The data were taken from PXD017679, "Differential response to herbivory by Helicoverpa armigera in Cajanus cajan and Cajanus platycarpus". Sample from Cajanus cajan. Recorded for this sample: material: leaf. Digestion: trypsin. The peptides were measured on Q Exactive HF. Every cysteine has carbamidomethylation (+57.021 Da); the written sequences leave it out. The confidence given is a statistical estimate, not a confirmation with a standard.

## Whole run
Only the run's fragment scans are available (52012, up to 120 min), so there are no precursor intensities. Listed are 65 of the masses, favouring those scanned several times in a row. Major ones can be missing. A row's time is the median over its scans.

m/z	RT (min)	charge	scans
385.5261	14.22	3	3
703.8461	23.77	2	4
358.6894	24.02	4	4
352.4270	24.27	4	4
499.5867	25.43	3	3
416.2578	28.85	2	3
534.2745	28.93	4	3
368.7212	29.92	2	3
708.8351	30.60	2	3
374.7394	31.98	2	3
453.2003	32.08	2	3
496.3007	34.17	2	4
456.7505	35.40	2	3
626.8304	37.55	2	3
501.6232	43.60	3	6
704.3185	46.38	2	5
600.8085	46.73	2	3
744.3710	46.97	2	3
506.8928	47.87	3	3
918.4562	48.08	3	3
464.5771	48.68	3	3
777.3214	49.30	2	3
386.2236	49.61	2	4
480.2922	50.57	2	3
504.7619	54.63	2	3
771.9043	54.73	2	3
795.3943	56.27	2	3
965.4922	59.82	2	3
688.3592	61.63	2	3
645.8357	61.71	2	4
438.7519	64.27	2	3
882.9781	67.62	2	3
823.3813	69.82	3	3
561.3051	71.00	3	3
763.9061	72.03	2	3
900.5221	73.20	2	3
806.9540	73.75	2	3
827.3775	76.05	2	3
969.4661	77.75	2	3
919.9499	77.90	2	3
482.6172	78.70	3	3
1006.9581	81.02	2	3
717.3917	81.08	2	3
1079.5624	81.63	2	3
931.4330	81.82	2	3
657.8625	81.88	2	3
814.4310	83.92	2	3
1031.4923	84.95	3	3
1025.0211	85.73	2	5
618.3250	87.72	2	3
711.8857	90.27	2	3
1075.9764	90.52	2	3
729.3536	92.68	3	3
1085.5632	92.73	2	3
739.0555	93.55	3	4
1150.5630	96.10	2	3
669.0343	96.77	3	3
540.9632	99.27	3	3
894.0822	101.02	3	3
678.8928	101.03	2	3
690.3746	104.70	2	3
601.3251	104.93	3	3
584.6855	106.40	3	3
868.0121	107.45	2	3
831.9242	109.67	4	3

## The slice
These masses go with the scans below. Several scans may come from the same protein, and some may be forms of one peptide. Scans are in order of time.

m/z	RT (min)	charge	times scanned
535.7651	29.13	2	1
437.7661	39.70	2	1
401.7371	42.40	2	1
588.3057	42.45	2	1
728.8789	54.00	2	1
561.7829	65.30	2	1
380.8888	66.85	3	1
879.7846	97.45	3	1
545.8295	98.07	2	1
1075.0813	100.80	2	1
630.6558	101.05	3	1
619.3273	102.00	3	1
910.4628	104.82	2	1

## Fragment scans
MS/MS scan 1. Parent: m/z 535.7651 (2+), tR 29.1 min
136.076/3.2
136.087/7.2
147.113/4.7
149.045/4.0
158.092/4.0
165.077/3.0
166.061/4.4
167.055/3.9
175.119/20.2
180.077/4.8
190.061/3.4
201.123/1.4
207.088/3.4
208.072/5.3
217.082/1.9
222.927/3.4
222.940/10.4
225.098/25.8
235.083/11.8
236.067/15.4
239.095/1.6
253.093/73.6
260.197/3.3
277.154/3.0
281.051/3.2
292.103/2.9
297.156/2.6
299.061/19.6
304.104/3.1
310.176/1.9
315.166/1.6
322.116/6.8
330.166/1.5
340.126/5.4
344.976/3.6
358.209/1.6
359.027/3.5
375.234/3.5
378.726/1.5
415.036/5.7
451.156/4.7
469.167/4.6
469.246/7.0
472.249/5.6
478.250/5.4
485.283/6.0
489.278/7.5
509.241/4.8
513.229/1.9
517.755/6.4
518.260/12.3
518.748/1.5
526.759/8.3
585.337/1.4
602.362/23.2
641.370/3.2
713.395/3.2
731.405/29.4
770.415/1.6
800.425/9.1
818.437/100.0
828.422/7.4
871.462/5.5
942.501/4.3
Possible peptides: {"DHSEINSIR": "99%"}
Protein: alpha-glucosidase (KK1_026115, A0A151SB34)
Fragment ions: 175.12 -> y1 +R, 375.23 -> y3 +SI, 489.28 -> y4 +N, 602.36 -> y5 +I, 731.41 -> y6 +E, 818.44 -> y7 +S, 478.25 -> y8^2 +H, 253.09 -> b2 +DH, 340.13 -> b3 +S, 469.17 -> b4 +E, 158.09 -> y1-NH3, 358.21 -> y3-NH3, 472.25 -> y4-NH3, 585.34 -> y5-NH3, 713.40 -> y6-H2O, 800.43 -> y7-H2O, 469.25 -> y8-H2O^2, 235.08 -> b2-H2O, 322.12 -> b3-H2O, 451.16 -> b4-H2O, 225.10 -> a2, 526.76 -> prec-H2O^2, 201.12 -> SI internal, 217.08 -> SE internal, 297.16 -> INS-H2O internal, 315.17 -> INS internal, 330.17 -> SEI internal

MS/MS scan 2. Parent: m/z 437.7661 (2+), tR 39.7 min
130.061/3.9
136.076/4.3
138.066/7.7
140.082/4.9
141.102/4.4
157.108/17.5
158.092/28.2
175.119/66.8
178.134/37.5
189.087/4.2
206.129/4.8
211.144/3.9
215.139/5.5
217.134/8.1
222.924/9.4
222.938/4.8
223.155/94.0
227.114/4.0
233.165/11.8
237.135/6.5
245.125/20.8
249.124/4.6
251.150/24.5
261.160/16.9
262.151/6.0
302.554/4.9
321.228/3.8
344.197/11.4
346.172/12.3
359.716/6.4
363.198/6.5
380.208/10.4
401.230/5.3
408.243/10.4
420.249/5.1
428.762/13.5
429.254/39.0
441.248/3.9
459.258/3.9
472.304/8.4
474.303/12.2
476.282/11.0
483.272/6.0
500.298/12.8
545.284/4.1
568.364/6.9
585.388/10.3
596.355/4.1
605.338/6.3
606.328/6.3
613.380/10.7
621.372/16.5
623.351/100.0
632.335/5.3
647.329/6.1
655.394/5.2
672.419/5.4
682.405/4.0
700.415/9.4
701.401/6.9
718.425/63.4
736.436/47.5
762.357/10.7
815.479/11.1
Possible peptides: {"RPFVLSR": "99%"}
Protein: alpha-glucosidase (KK1_026115, A0A151SB34)
Fragment ions: 175.12 -> y1 +R, 262.15 -> y2 +S, 474.30 -> y4 +VL, 621.37 -> y5 +F, 718.43 -> y6 +P, 359.72 -> y6^2, 401.23 -> b3 +RPF, 500.30 -> b4 +V, 613.38 -> b5 +L, 700.42 -> b6 +S, 157.11 -> y1-H2O, 158.09 -> y1-NH3, 245.13 -> y2-NH3, 701.40 -> y6-NH3, 237.14 -> b2-NH3, 483.27 -> b4-NH3, 596.36 -> b5-NH3, 682.41 -> b6-H2O, 472.30 -> a4, 585.39 -> a5, 672.42 -> a6, 428.76 -> prec-H2O^2, 429.25 -> prec-NH3^2, 344.20 -> PFV internal
Looks chimeric with: HIFLTSR, 2+, precursor 437.25. Ions: 251.15 -> b2, 363.20 -> y3, 476.28 -> y4, 623.35 -> y5, 736.44 -> y6

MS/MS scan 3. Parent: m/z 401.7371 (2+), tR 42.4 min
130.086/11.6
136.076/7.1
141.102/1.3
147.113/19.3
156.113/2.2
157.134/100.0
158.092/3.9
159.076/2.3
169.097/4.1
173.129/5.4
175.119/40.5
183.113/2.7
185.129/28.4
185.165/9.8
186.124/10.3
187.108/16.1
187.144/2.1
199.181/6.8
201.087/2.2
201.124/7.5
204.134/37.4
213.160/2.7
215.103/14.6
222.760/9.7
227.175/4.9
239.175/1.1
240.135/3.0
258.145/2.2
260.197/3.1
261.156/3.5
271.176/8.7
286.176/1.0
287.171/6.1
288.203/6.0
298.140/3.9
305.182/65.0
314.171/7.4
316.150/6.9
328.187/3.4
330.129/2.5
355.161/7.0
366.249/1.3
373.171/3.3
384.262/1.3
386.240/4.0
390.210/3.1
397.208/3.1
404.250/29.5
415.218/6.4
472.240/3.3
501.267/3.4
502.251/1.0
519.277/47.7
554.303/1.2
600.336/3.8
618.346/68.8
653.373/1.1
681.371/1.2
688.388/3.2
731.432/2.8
Possible peptides: {"ALVDVTGK": "99%"}
Protein: alpha-glucosidase (KK1_026115, A0A151SB34)
Fragment ions: 147.11 -> y1 +K, 204.13 -> y2 +G, 305.18 -> y3 +T, 404.25 -> y4 +V, 519.28 -> y5 +D, 618.35 -> y6 +V, 731.43 -> y7 +L, 185.13 -> b2 +AL, 130.09 -> y1-NH3, 186.12 -> y2-H2O, 187.11 -> y2-NH3, 287.17 -> y3-H2O, 386.24 -> y4-H2O, 501.27 -> y5-H2O, 502.25 -> y5-NH3, 600.34 -> y6-H2O, 157.13 -> a2, 159.08 -> TG internal, 173.13 -> VT-CO internal, 183.11 -> VT-H2O internal, 185.17 -> LV-CO internal, 201.12 -> VT internal, 213.16 -> LV internal, 215.10 -> VD internal, 240.14 -> VTG-H2O internal, 258.15 -> VTG internal, 298.14 -> DVT-H2O internal, 314.17 -> VDV internal, 316.15 -> DVT internal, 328.19 -> LVD internal, 373.17 -> DVTG internal, 415.22 -> VDVT internal

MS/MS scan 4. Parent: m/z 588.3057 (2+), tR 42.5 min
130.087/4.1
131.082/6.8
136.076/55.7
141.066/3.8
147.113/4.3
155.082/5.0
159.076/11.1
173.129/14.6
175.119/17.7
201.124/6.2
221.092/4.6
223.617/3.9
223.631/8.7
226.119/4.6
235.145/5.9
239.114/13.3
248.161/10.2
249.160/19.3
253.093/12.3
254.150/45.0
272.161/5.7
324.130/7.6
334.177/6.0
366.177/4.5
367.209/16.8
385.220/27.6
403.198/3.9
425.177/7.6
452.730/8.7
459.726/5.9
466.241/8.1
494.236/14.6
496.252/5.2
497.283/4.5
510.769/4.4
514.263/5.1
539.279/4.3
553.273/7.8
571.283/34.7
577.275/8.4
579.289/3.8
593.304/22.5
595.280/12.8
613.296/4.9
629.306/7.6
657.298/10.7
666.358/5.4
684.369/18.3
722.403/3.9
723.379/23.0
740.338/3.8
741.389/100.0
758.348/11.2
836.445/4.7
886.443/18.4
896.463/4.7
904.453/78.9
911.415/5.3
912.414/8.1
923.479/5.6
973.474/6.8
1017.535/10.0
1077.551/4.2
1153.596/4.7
Possible peptides: {"ASLYGLGEHTK": "99%"}
Protein: alpha-glucosidase (KK1_026115, A0A151SB34)
Fragment ions: 147.11 -> y1 +K, 248.16 -> y2 +T, 385.22 -> y3 +H, 514.26 -> y4 +E, 571.28 -> y5 +G, 684.37 -> y6 +L, 741.39 -> y7 +G, 904.45 -> y8 +Y, 452.73 -> y8^2, 1017.54 -> y9 +L, 159.08 -> b2 +AS, 272.16 -> b3 +L, 130.09 -> y1-NH3, 367.21 -> y3-H2O, 496.25 -> y4-H2O, 553.27 -> y5-H2O, 666.36 -> y6-H2O, 334.18 -> y6-NH3^2, 723.38 -> y7-H2O, 886.44 -> y8-H2O, 141.07 -> b2-H2O, 254.15 -> b3-H2O, 131.08 -> a2, 173.13 -> SL-CO internal, 201.12 -> SL internal, 221.09 -> YG internal, 239.11 -> HT internal, 324.13 -> GEH internal, 425.18 -> GEHT internal, 136.08 -> immonium Y

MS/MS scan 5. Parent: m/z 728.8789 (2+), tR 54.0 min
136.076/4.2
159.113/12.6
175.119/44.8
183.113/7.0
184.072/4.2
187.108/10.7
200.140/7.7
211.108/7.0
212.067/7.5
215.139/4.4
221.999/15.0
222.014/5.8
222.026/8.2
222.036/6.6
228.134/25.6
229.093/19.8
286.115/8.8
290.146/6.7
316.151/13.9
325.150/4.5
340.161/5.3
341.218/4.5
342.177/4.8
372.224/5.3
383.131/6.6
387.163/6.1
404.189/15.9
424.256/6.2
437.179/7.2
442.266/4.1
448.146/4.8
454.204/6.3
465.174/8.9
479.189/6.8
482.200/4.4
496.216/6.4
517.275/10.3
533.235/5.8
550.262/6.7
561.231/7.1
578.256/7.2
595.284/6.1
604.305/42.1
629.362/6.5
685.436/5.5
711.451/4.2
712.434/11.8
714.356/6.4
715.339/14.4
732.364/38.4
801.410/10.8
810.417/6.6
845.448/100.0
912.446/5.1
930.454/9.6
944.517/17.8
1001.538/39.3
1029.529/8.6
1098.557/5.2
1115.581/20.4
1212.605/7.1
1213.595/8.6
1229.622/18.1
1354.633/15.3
Possible peptides: {"INNNGVLQSINDR": "99%"}
Protein: alpha-glucosidase (KK1_026115, A0A151SB34)
Fragment ions: 175.12 -> y1 +R, 290.15 -> y2 +D, 404.19 -> y3 +N, 517.28 -> y4 +I, 604.31 -> y5 +S, 732.36 -> y6 +Q, 845.45 -> y7 +L, 944.52 -> y8 +V, 1001.54 -> y9 +G, 1115.58 -> y10 +N, 1229.62 -> y11 +N, 228.13 -> b2 +IN, 342.18 -> b3 +N, 387.16 -> y3-NH3, 714.36 -> y6-H2O, 715.34 -> y6-NH3, 1098.56 -> y10-NH3, 1212.61 -> y11-NH3, 211.11 -> b2-NH3, 325.15 -> b3-NH3, 496.22 -> b5-NH3, 595.28 -> b6-NH3, 200.14 -> a2, 229.09 -> NN internal, 286.12 -> NNG internal, 341.22 -> VLQ internal, 442.27 -> LQSI internal

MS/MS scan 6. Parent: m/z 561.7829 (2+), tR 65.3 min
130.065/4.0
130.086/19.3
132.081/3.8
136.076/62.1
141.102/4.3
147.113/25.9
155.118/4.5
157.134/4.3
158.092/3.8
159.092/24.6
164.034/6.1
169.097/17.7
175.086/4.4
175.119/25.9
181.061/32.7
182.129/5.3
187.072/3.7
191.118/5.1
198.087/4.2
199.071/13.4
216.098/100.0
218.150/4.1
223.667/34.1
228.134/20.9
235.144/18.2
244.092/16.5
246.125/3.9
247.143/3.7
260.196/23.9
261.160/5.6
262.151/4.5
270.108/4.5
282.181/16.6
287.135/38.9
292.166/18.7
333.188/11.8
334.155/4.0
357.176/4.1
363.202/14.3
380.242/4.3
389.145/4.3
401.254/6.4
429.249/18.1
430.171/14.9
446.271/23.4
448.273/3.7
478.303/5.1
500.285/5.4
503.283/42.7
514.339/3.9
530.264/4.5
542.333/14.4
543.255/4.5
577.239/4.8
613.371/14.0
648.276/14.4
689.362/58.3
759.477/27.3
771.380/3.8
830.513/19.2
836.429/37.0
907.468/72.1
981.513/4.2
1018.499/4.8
Possible peptides: {"SQAFWGGEIK": "99%"}
Protein: alpha-glucosidase (KK1_026115, A0A151SB34)
Fragment ions: 147.11 -> y1 +K, 260.20 -> y2 +I, 503.28 -> y5 +GGE, 689.36 -> y6 +W, 836.43 -> y7 +F, 907.47 -> y8 +A, 216.10 -> b2 +SQ, 287.14 -> b3 +A, 130.09 -> y1-NH3, 1018.50 -> y9-NH3, 198.09 -> b2-H2O, 199.07 -> b2-NH3, 270.11 -> b3-NH3, 187.07 -> GE internal, 244.09 -> GGE internal, 334.16 -> FW internal, 357.18 -> GGEI internal, 430.17 -> WGGE internal, 159.09 -> immonium W
Looks chimeric with: YKAPALFLAK, 2+, precursor 561.34. Ions: 218.15 -> y2, 292.17 -> b2, 363.20 -> b3, 478.30 -> y4, 759.48 -> y7, 830.51 -> y8

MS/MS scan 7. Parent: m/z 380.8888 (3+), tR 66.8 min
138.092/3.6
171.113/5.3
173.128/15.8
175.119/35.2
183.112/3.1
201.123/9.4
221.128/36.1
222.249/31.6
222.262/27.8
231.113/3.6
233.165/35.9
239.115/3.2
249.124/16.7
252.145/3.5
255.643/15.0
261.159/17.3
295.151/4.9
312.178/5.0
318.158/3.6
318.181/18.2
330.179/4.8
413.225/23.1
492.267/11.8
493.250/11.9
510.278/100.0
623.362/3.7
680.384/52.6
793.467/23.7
Possible peptides: {"VTFLGIPTHR": "99%"}
Protein: alpha-glucosidase (KK1_026115, A0A151SB34)
Fragment ions: 175.12 -> y1 +R, 312.18 -> y2 +H, 413.23 -> y3 +T, 510.28 -> y4 +P, 255.64 -> y4^2, 623.36 -> y5 +I, 680.38 -> y6 +G, 793.47 -> y7 +L, 201.12 -> b2 +VT, 295.15 -> y2-NH3, 492.27 -> y4-H2O, 493.25 -> y4-NH3, 183.11 -> b2-H2O, 330.18 -> b3-H2O, 173.13 -> a2, 171.11 -> LG internal, 221.13 -> TF-CO internal, 231.11 -> TF-H2O internal, 233.17 -> FL-CO internal, 239.12 -> TH internal, 249.12 -> TF internal, 261.16 -> FL internal, 318.18 -> FLG internal

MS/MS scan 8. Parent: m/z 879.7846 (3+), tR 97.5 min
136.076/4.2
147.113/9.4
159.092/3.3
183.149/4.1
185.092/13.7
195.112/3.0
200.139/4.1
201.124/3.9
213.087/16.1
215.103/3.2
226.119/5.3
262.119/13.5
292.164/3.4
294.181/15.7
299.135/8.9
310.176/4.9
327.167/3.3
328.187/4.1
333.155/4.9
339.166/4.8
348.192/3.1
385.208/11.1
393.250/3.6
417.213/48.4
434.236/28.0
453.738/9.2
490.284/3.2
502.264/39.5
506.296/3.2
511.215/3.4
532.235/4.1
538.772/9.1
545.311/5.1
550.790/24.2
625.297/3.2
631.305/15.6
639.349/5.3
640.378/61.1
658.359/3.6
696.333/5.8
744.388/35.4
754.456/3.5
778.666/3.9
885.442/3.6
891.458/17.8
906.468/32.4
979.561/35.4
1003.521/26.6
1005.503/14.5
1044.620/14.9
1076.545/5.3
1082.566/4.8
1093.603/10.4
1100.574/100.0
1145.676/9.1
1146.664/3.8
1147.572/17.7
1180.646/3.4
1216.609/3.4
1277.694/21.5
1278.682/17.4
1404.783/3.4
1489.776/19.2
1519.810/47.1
Possible peptides: {"KSSNDVLFNAAPDPSNPQTFLVFK with an M+1 precursor": "99%"}
Protein: alpha-glucosidase (KK1_026115, A0A151SB34)
Fragment ions: 147.11 -> y1 +K, 294.18 -> y2 +F, 393.25 -> y3 +V, 754.46 -> y6 +TFL, 979.56 -> y8 +PQ, 490.28 -> y8^2, 1093.60 -> y9 +N, 1180.65 -> y10 +S, 1277.69 -> y11 +P, 639.35 -> y11^2, 1489.78 -> y13 +PD, 1003.52 -> y18^2, 417.21 -> b4, 532.24 -> b5 +D, 631.31 -> b6 +V, 744.39 -> b7 +L, 891.46 -> b8 +F, 1005.50 -> b9 +N, 1076.55 -> b10 +A, 538.77 -> b10^2, 1147.57 -> b11 +A, 299.14 -> PSN internal, 327.17 -> PQT internal, 328.19 -> DVL internal, 333.16 -> FNA internal, 511.22 -> PDPSN internal, 625.30 -> PSNPQT internal

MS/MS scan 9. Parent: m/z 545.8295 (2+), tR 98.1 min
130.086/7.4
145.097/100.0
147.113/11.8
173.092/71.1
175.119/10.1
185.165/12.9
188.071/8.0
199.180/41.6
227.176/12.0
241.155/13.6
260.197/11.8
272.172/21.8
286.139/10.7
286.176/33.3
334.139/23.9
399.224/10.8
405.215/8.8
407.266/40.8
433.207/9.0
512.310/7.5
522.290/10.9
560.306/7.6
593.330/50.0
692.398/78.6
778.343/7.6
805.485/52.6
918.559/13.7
Possible peptides: {"TALIVADFLK": "99%"}
Protein: UPF0420 protein C16orf58 isogeny (KK1_034268, A0A151RNY6)
Fragment ions: 147.11 -> y1 +K, 260.20 -> y2 +L, 407.27 -> y3 +F, 522.29 -> y4 +D, 593.33 -> y5 +A, 692.40 -> y6 +V, 805.49 -> y7 +I, 918.56 -> y8 +L, 173.09 -> b2 +TA, 286.18 -> b3 +L, 130.09 -> y1-NH3, 145.10 -> a2, 199.18 -> LI-CO internal, 227.18 -> LI internal, 286.14 -> VAD internal, 334.14 -> ADF internal, 399.22 -> IVAD internal, 433.21 -> VADF internal

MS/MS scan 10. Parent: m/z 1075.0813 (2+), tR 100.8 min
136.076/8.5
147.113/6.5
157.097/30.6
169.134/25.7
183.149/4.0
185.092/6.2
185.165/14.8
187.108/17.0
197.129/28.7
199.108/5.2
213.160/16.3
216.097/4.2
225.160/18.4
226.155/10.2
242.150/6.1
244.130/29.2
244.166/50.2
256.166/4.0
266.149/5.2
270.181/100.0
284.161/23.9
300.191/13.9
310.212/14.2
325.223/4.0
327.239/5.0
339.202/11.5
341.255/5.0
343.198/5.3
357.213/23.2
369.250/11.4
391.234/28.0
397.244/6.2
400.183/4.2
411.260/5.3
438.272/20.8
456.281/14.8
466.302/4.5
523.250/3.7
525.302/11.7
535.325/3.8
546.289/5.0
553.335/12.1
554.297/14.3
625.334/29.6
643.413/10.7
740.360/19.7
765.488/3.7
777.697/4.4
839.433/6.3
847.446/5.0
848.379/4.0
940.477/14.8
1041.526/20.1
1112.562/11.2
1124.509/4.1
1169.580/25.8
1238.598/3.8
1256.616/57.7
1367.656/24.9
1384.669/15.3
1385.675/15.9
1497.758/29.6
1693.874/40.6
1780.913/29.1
Possible peptides: {"GVLVSPVLQSGATTVDAYFPK": "99%"}
Protein: alpha-glucosidase (KK1_026115, A0A151SB34)
Fragment ions: 147.11 -> y1 +K, 244.17 -> y2 +P, 391.23 -> y3 +F, 554.30 -> y4 +Y, 625.33 -> y5 +A, 740.36 -> y6 +D, 839.43 -> y7 +V, 940.48 -> y8 +T, 1041.53 -> y9 +T, 1112.56 -> y10 +A, 1169.58 -> y11 +G, 1256.62 -> y12 +S, 1384.67 -> y13 +Q, 1497.76 -> y14 +L, 1693.87 -> y16 +PV, 847.45 -> y16^2, 1780.91 -> y17 +S, 157.10 -> b2 +GV, 270.18 -> b3 +L, 369.25 -> b4 +V, 456.28 -> b5 +S, 553.34 -> b6 +P, 765.49 -> b8 +VL, 226.16 -> y2-H2O, 1238.60 -> y12-H2O, 1367.66 -> y13-NH3, 438.27 -> b5-H2O, 535.33 -> b6-H2O, 341.26 -> a4, 169.13 -> PV-CO internal, 185.09 -> SP internal, 185.17 -> VL-CO internal, 187.11 -> VS internal, 197.13 -> PV internal, 213.16 -> VL internal, 216.10 -> QS internal, 242.15 -> LQ internal, 266.15 -> VSP-H2O internal, 284.16 -> VSP internal, 300.19 -> LVS internal, 310.21 -> PVL internal, 397.24 -> LVSP internal, 525.30 -> PVLQS internal, 136.08 -> immonium Y, 1385.68 -> y13 iso1

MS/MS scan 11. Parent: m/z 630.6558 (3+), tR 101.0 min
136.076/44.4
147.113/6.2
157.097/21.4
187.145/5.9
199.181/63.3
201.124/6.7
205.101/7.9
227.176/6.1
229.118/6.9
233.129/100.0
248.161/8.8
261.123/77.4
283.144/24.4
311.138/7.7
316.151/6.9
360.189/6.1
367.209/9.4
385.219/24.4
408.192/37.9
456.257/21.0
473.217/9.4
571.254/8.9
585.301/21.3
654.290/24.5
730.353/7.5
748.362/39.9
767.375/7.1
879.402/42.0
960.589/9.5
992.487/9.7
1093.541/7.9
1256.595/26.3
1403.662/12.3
Possible peptides: {"LLPYFYTLMYEAHTK": "99%"}
Protein: a variant or close relative of alpha-glucosidase (KK1_026115, A0A151SB34)
Fragment ions: 147.11 -> y1 +K, 248.16 -> y2 +T, 385.22 -> y3 +H, 456.26 -> y4 +A, 585.30 -> y5 +E, 748.36 -> y6 +Y, 879.40 -> y7 +M, 992.49 -> y8 +L, 1093.54 -> y9 +T, 1256.60 -> y10 +Y, 1403.66 -> y11 +F, 227.18 -> b2 +LL, 367.21 -> y3-H2O, 730.35 -> y6-H2O, 199.18 -> a2, 233.13 -> PY-CO internal, 261.12 -> PY internal, 283.14 -> YF-CO internal, 311.14 -> YF internal, 408.19 -> PYF internal, 571.25 -> PYFY internal, 136.08 -> immonium Y

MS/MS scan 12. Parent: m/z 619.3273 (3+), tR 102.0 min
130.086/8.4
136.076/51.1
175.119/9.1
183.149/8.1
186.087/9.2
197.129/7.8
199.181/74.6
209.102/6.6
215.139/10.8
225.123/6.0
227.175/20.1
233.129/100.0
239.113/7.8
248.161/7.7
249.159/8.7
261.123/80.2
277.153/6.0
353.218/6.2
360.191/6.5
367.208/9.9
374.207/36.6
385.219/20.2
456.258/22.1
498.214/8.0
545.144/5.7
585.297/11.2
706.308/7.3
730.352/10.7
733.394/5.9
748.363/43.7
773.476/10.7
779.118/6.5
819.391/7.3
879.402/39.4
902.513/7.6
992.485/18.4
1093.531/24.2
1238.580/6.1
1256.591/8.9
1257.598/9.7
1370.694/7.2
Possible peptides: {"LLPYLYTLMYEAHTK": "99%"}
Protein: alpha-glucosidase (KK1_026115, A0A151SB34)
Fragment ions: 248.16 -> y2 +TK, 385.22 -> y3 +H, 456.26 -> y4 +A, 585.30 -> y5 +E, 748.36 -> y6 +Y, 879.40 -> y7 +M, 992.49 -> y8 +L, 1093.53 -> y9 +T, 1256.59 -> y10 +Y, 227.18 -> b2 +LL, 130.09 -> y1-NH3, 367.21 -> y3-H2O, 730.35 -> y6-H2O, 1238.58 -> y10-H2O, 199.18 -> a2, 197.13 -> TL-H2O internal, 209.10 -> AH internal, 215.14 -> TL internal, 233.13 -> PY-CO internal, 239.11 -> HT internal, 249.16 -> YL-CO internal, 261.12 -> PY internal, 277.15 -> YL internal, 374.21 -> LPY internal, 136.08 -> immonium Y, 1257.60 -> y10 iso1

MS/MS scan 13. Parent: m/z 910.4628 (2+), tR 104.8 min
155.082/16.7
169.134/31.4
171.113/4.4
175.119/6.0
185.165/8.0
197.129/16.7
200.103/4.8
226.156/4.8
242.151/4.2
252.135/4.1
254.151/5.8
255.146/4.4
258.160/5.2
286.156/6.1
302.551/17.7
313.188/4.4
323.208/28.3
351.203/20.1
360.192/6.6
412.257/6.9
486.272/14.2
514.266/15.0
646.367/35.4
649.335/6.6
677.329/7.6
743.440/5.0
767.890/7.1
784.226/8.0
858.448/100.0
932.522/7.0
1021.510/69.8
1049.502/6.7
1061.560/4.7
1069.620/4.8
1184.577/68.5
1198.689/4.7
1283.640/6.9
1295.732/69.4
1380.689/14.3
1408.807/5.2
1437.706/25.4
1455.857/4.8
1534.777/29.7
Possible peptides: {"VWPGPVYYPDFLNPR": "99%"}
Protein: alpha-glucosidase (KK1_026115, A0A151SB34)
Fragment ions: 175.12 -> y1 +R, 646.37 -> y5, 858.45 -> y7 +PD, 1021.51 -> y8 +Y, 1184.58 -> y9 +Y, 1283.64 -> y10 +V, 1380.69 -> y11 +P, 1437.71 -> y12 +G, 1534.78 -> y13 +P, 767.89 -> y13^2, 286.16 -> b2 +VW, 255.15 -> y2-NH3, 258.16 -> a2, 155.08 -> PG internal, 169.13 -> PV-CO internal, 197.13 -> PV internal, 252.14 -> PGP internal, 254.15 -> GPV internal, 351.20 -> PGPV internal, 360.19 -> PVY internal, 514.27 -> PGPVY internal, 677.33 -> PGPVYY internal

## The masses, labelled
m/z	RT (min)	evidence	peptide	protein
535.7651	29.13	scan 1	DHSEINSIR	alpha-glucosidase (A0A151SB34)
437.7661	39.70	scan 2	RPFVLSR	alpha-glucosidase (A0A151SB34)
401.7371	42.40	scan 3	ALVDVTGK	alpha-glucosidase (A0A151SB34)
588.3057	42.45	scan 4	ASLYGLGEHTK	alpha-glucosidase (A0A151SB34)
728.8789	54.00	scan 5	INNNGVLQSINDR	alpha-glucosidase (A0A151SB34)
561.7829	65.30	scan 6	SQAFWGGEIK	alpha-glucosidase (A0A151SB34)
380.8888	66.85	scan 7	VTFLGIPTHR	alpha-glucosidase (A0A151SB34)
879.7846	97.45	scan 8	KSSNDVLFNAAPDPSNPQTFLVFK with an M+1 precursor	alpha-glucosidase (A0A151SB34)
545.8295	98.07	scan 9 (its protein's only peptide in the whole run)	TALIVADFLK	UPF0420 protein C16orf58 isogeny (A0A151RNY6) (rests on one peptide)
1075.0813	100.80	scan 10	GVLVSPVLQSGATTVDAYFPK	alpha-glucosidase (A0A151SB34)
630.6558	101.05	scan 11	LLPYFYTLMYEAHTK	a variant or close relative of alpha-glucosidase (A0A151SB34)
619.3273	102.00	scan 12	LLPYLYTLMYEAHTK	alpha-glucosidase (A0A151SB34)
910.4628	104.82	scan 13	VWPGPVYYPDFLNPR	alpha-glucosidase (A0A151SB34)

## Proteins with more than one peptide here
- Scans 1, 2, 3, 4, 5, 6, 7, 8, 10, 11, 12 and 13: 12 peptides of alpha-glucosidase (KK1_026115, A0A151SB34) or of its close relatives.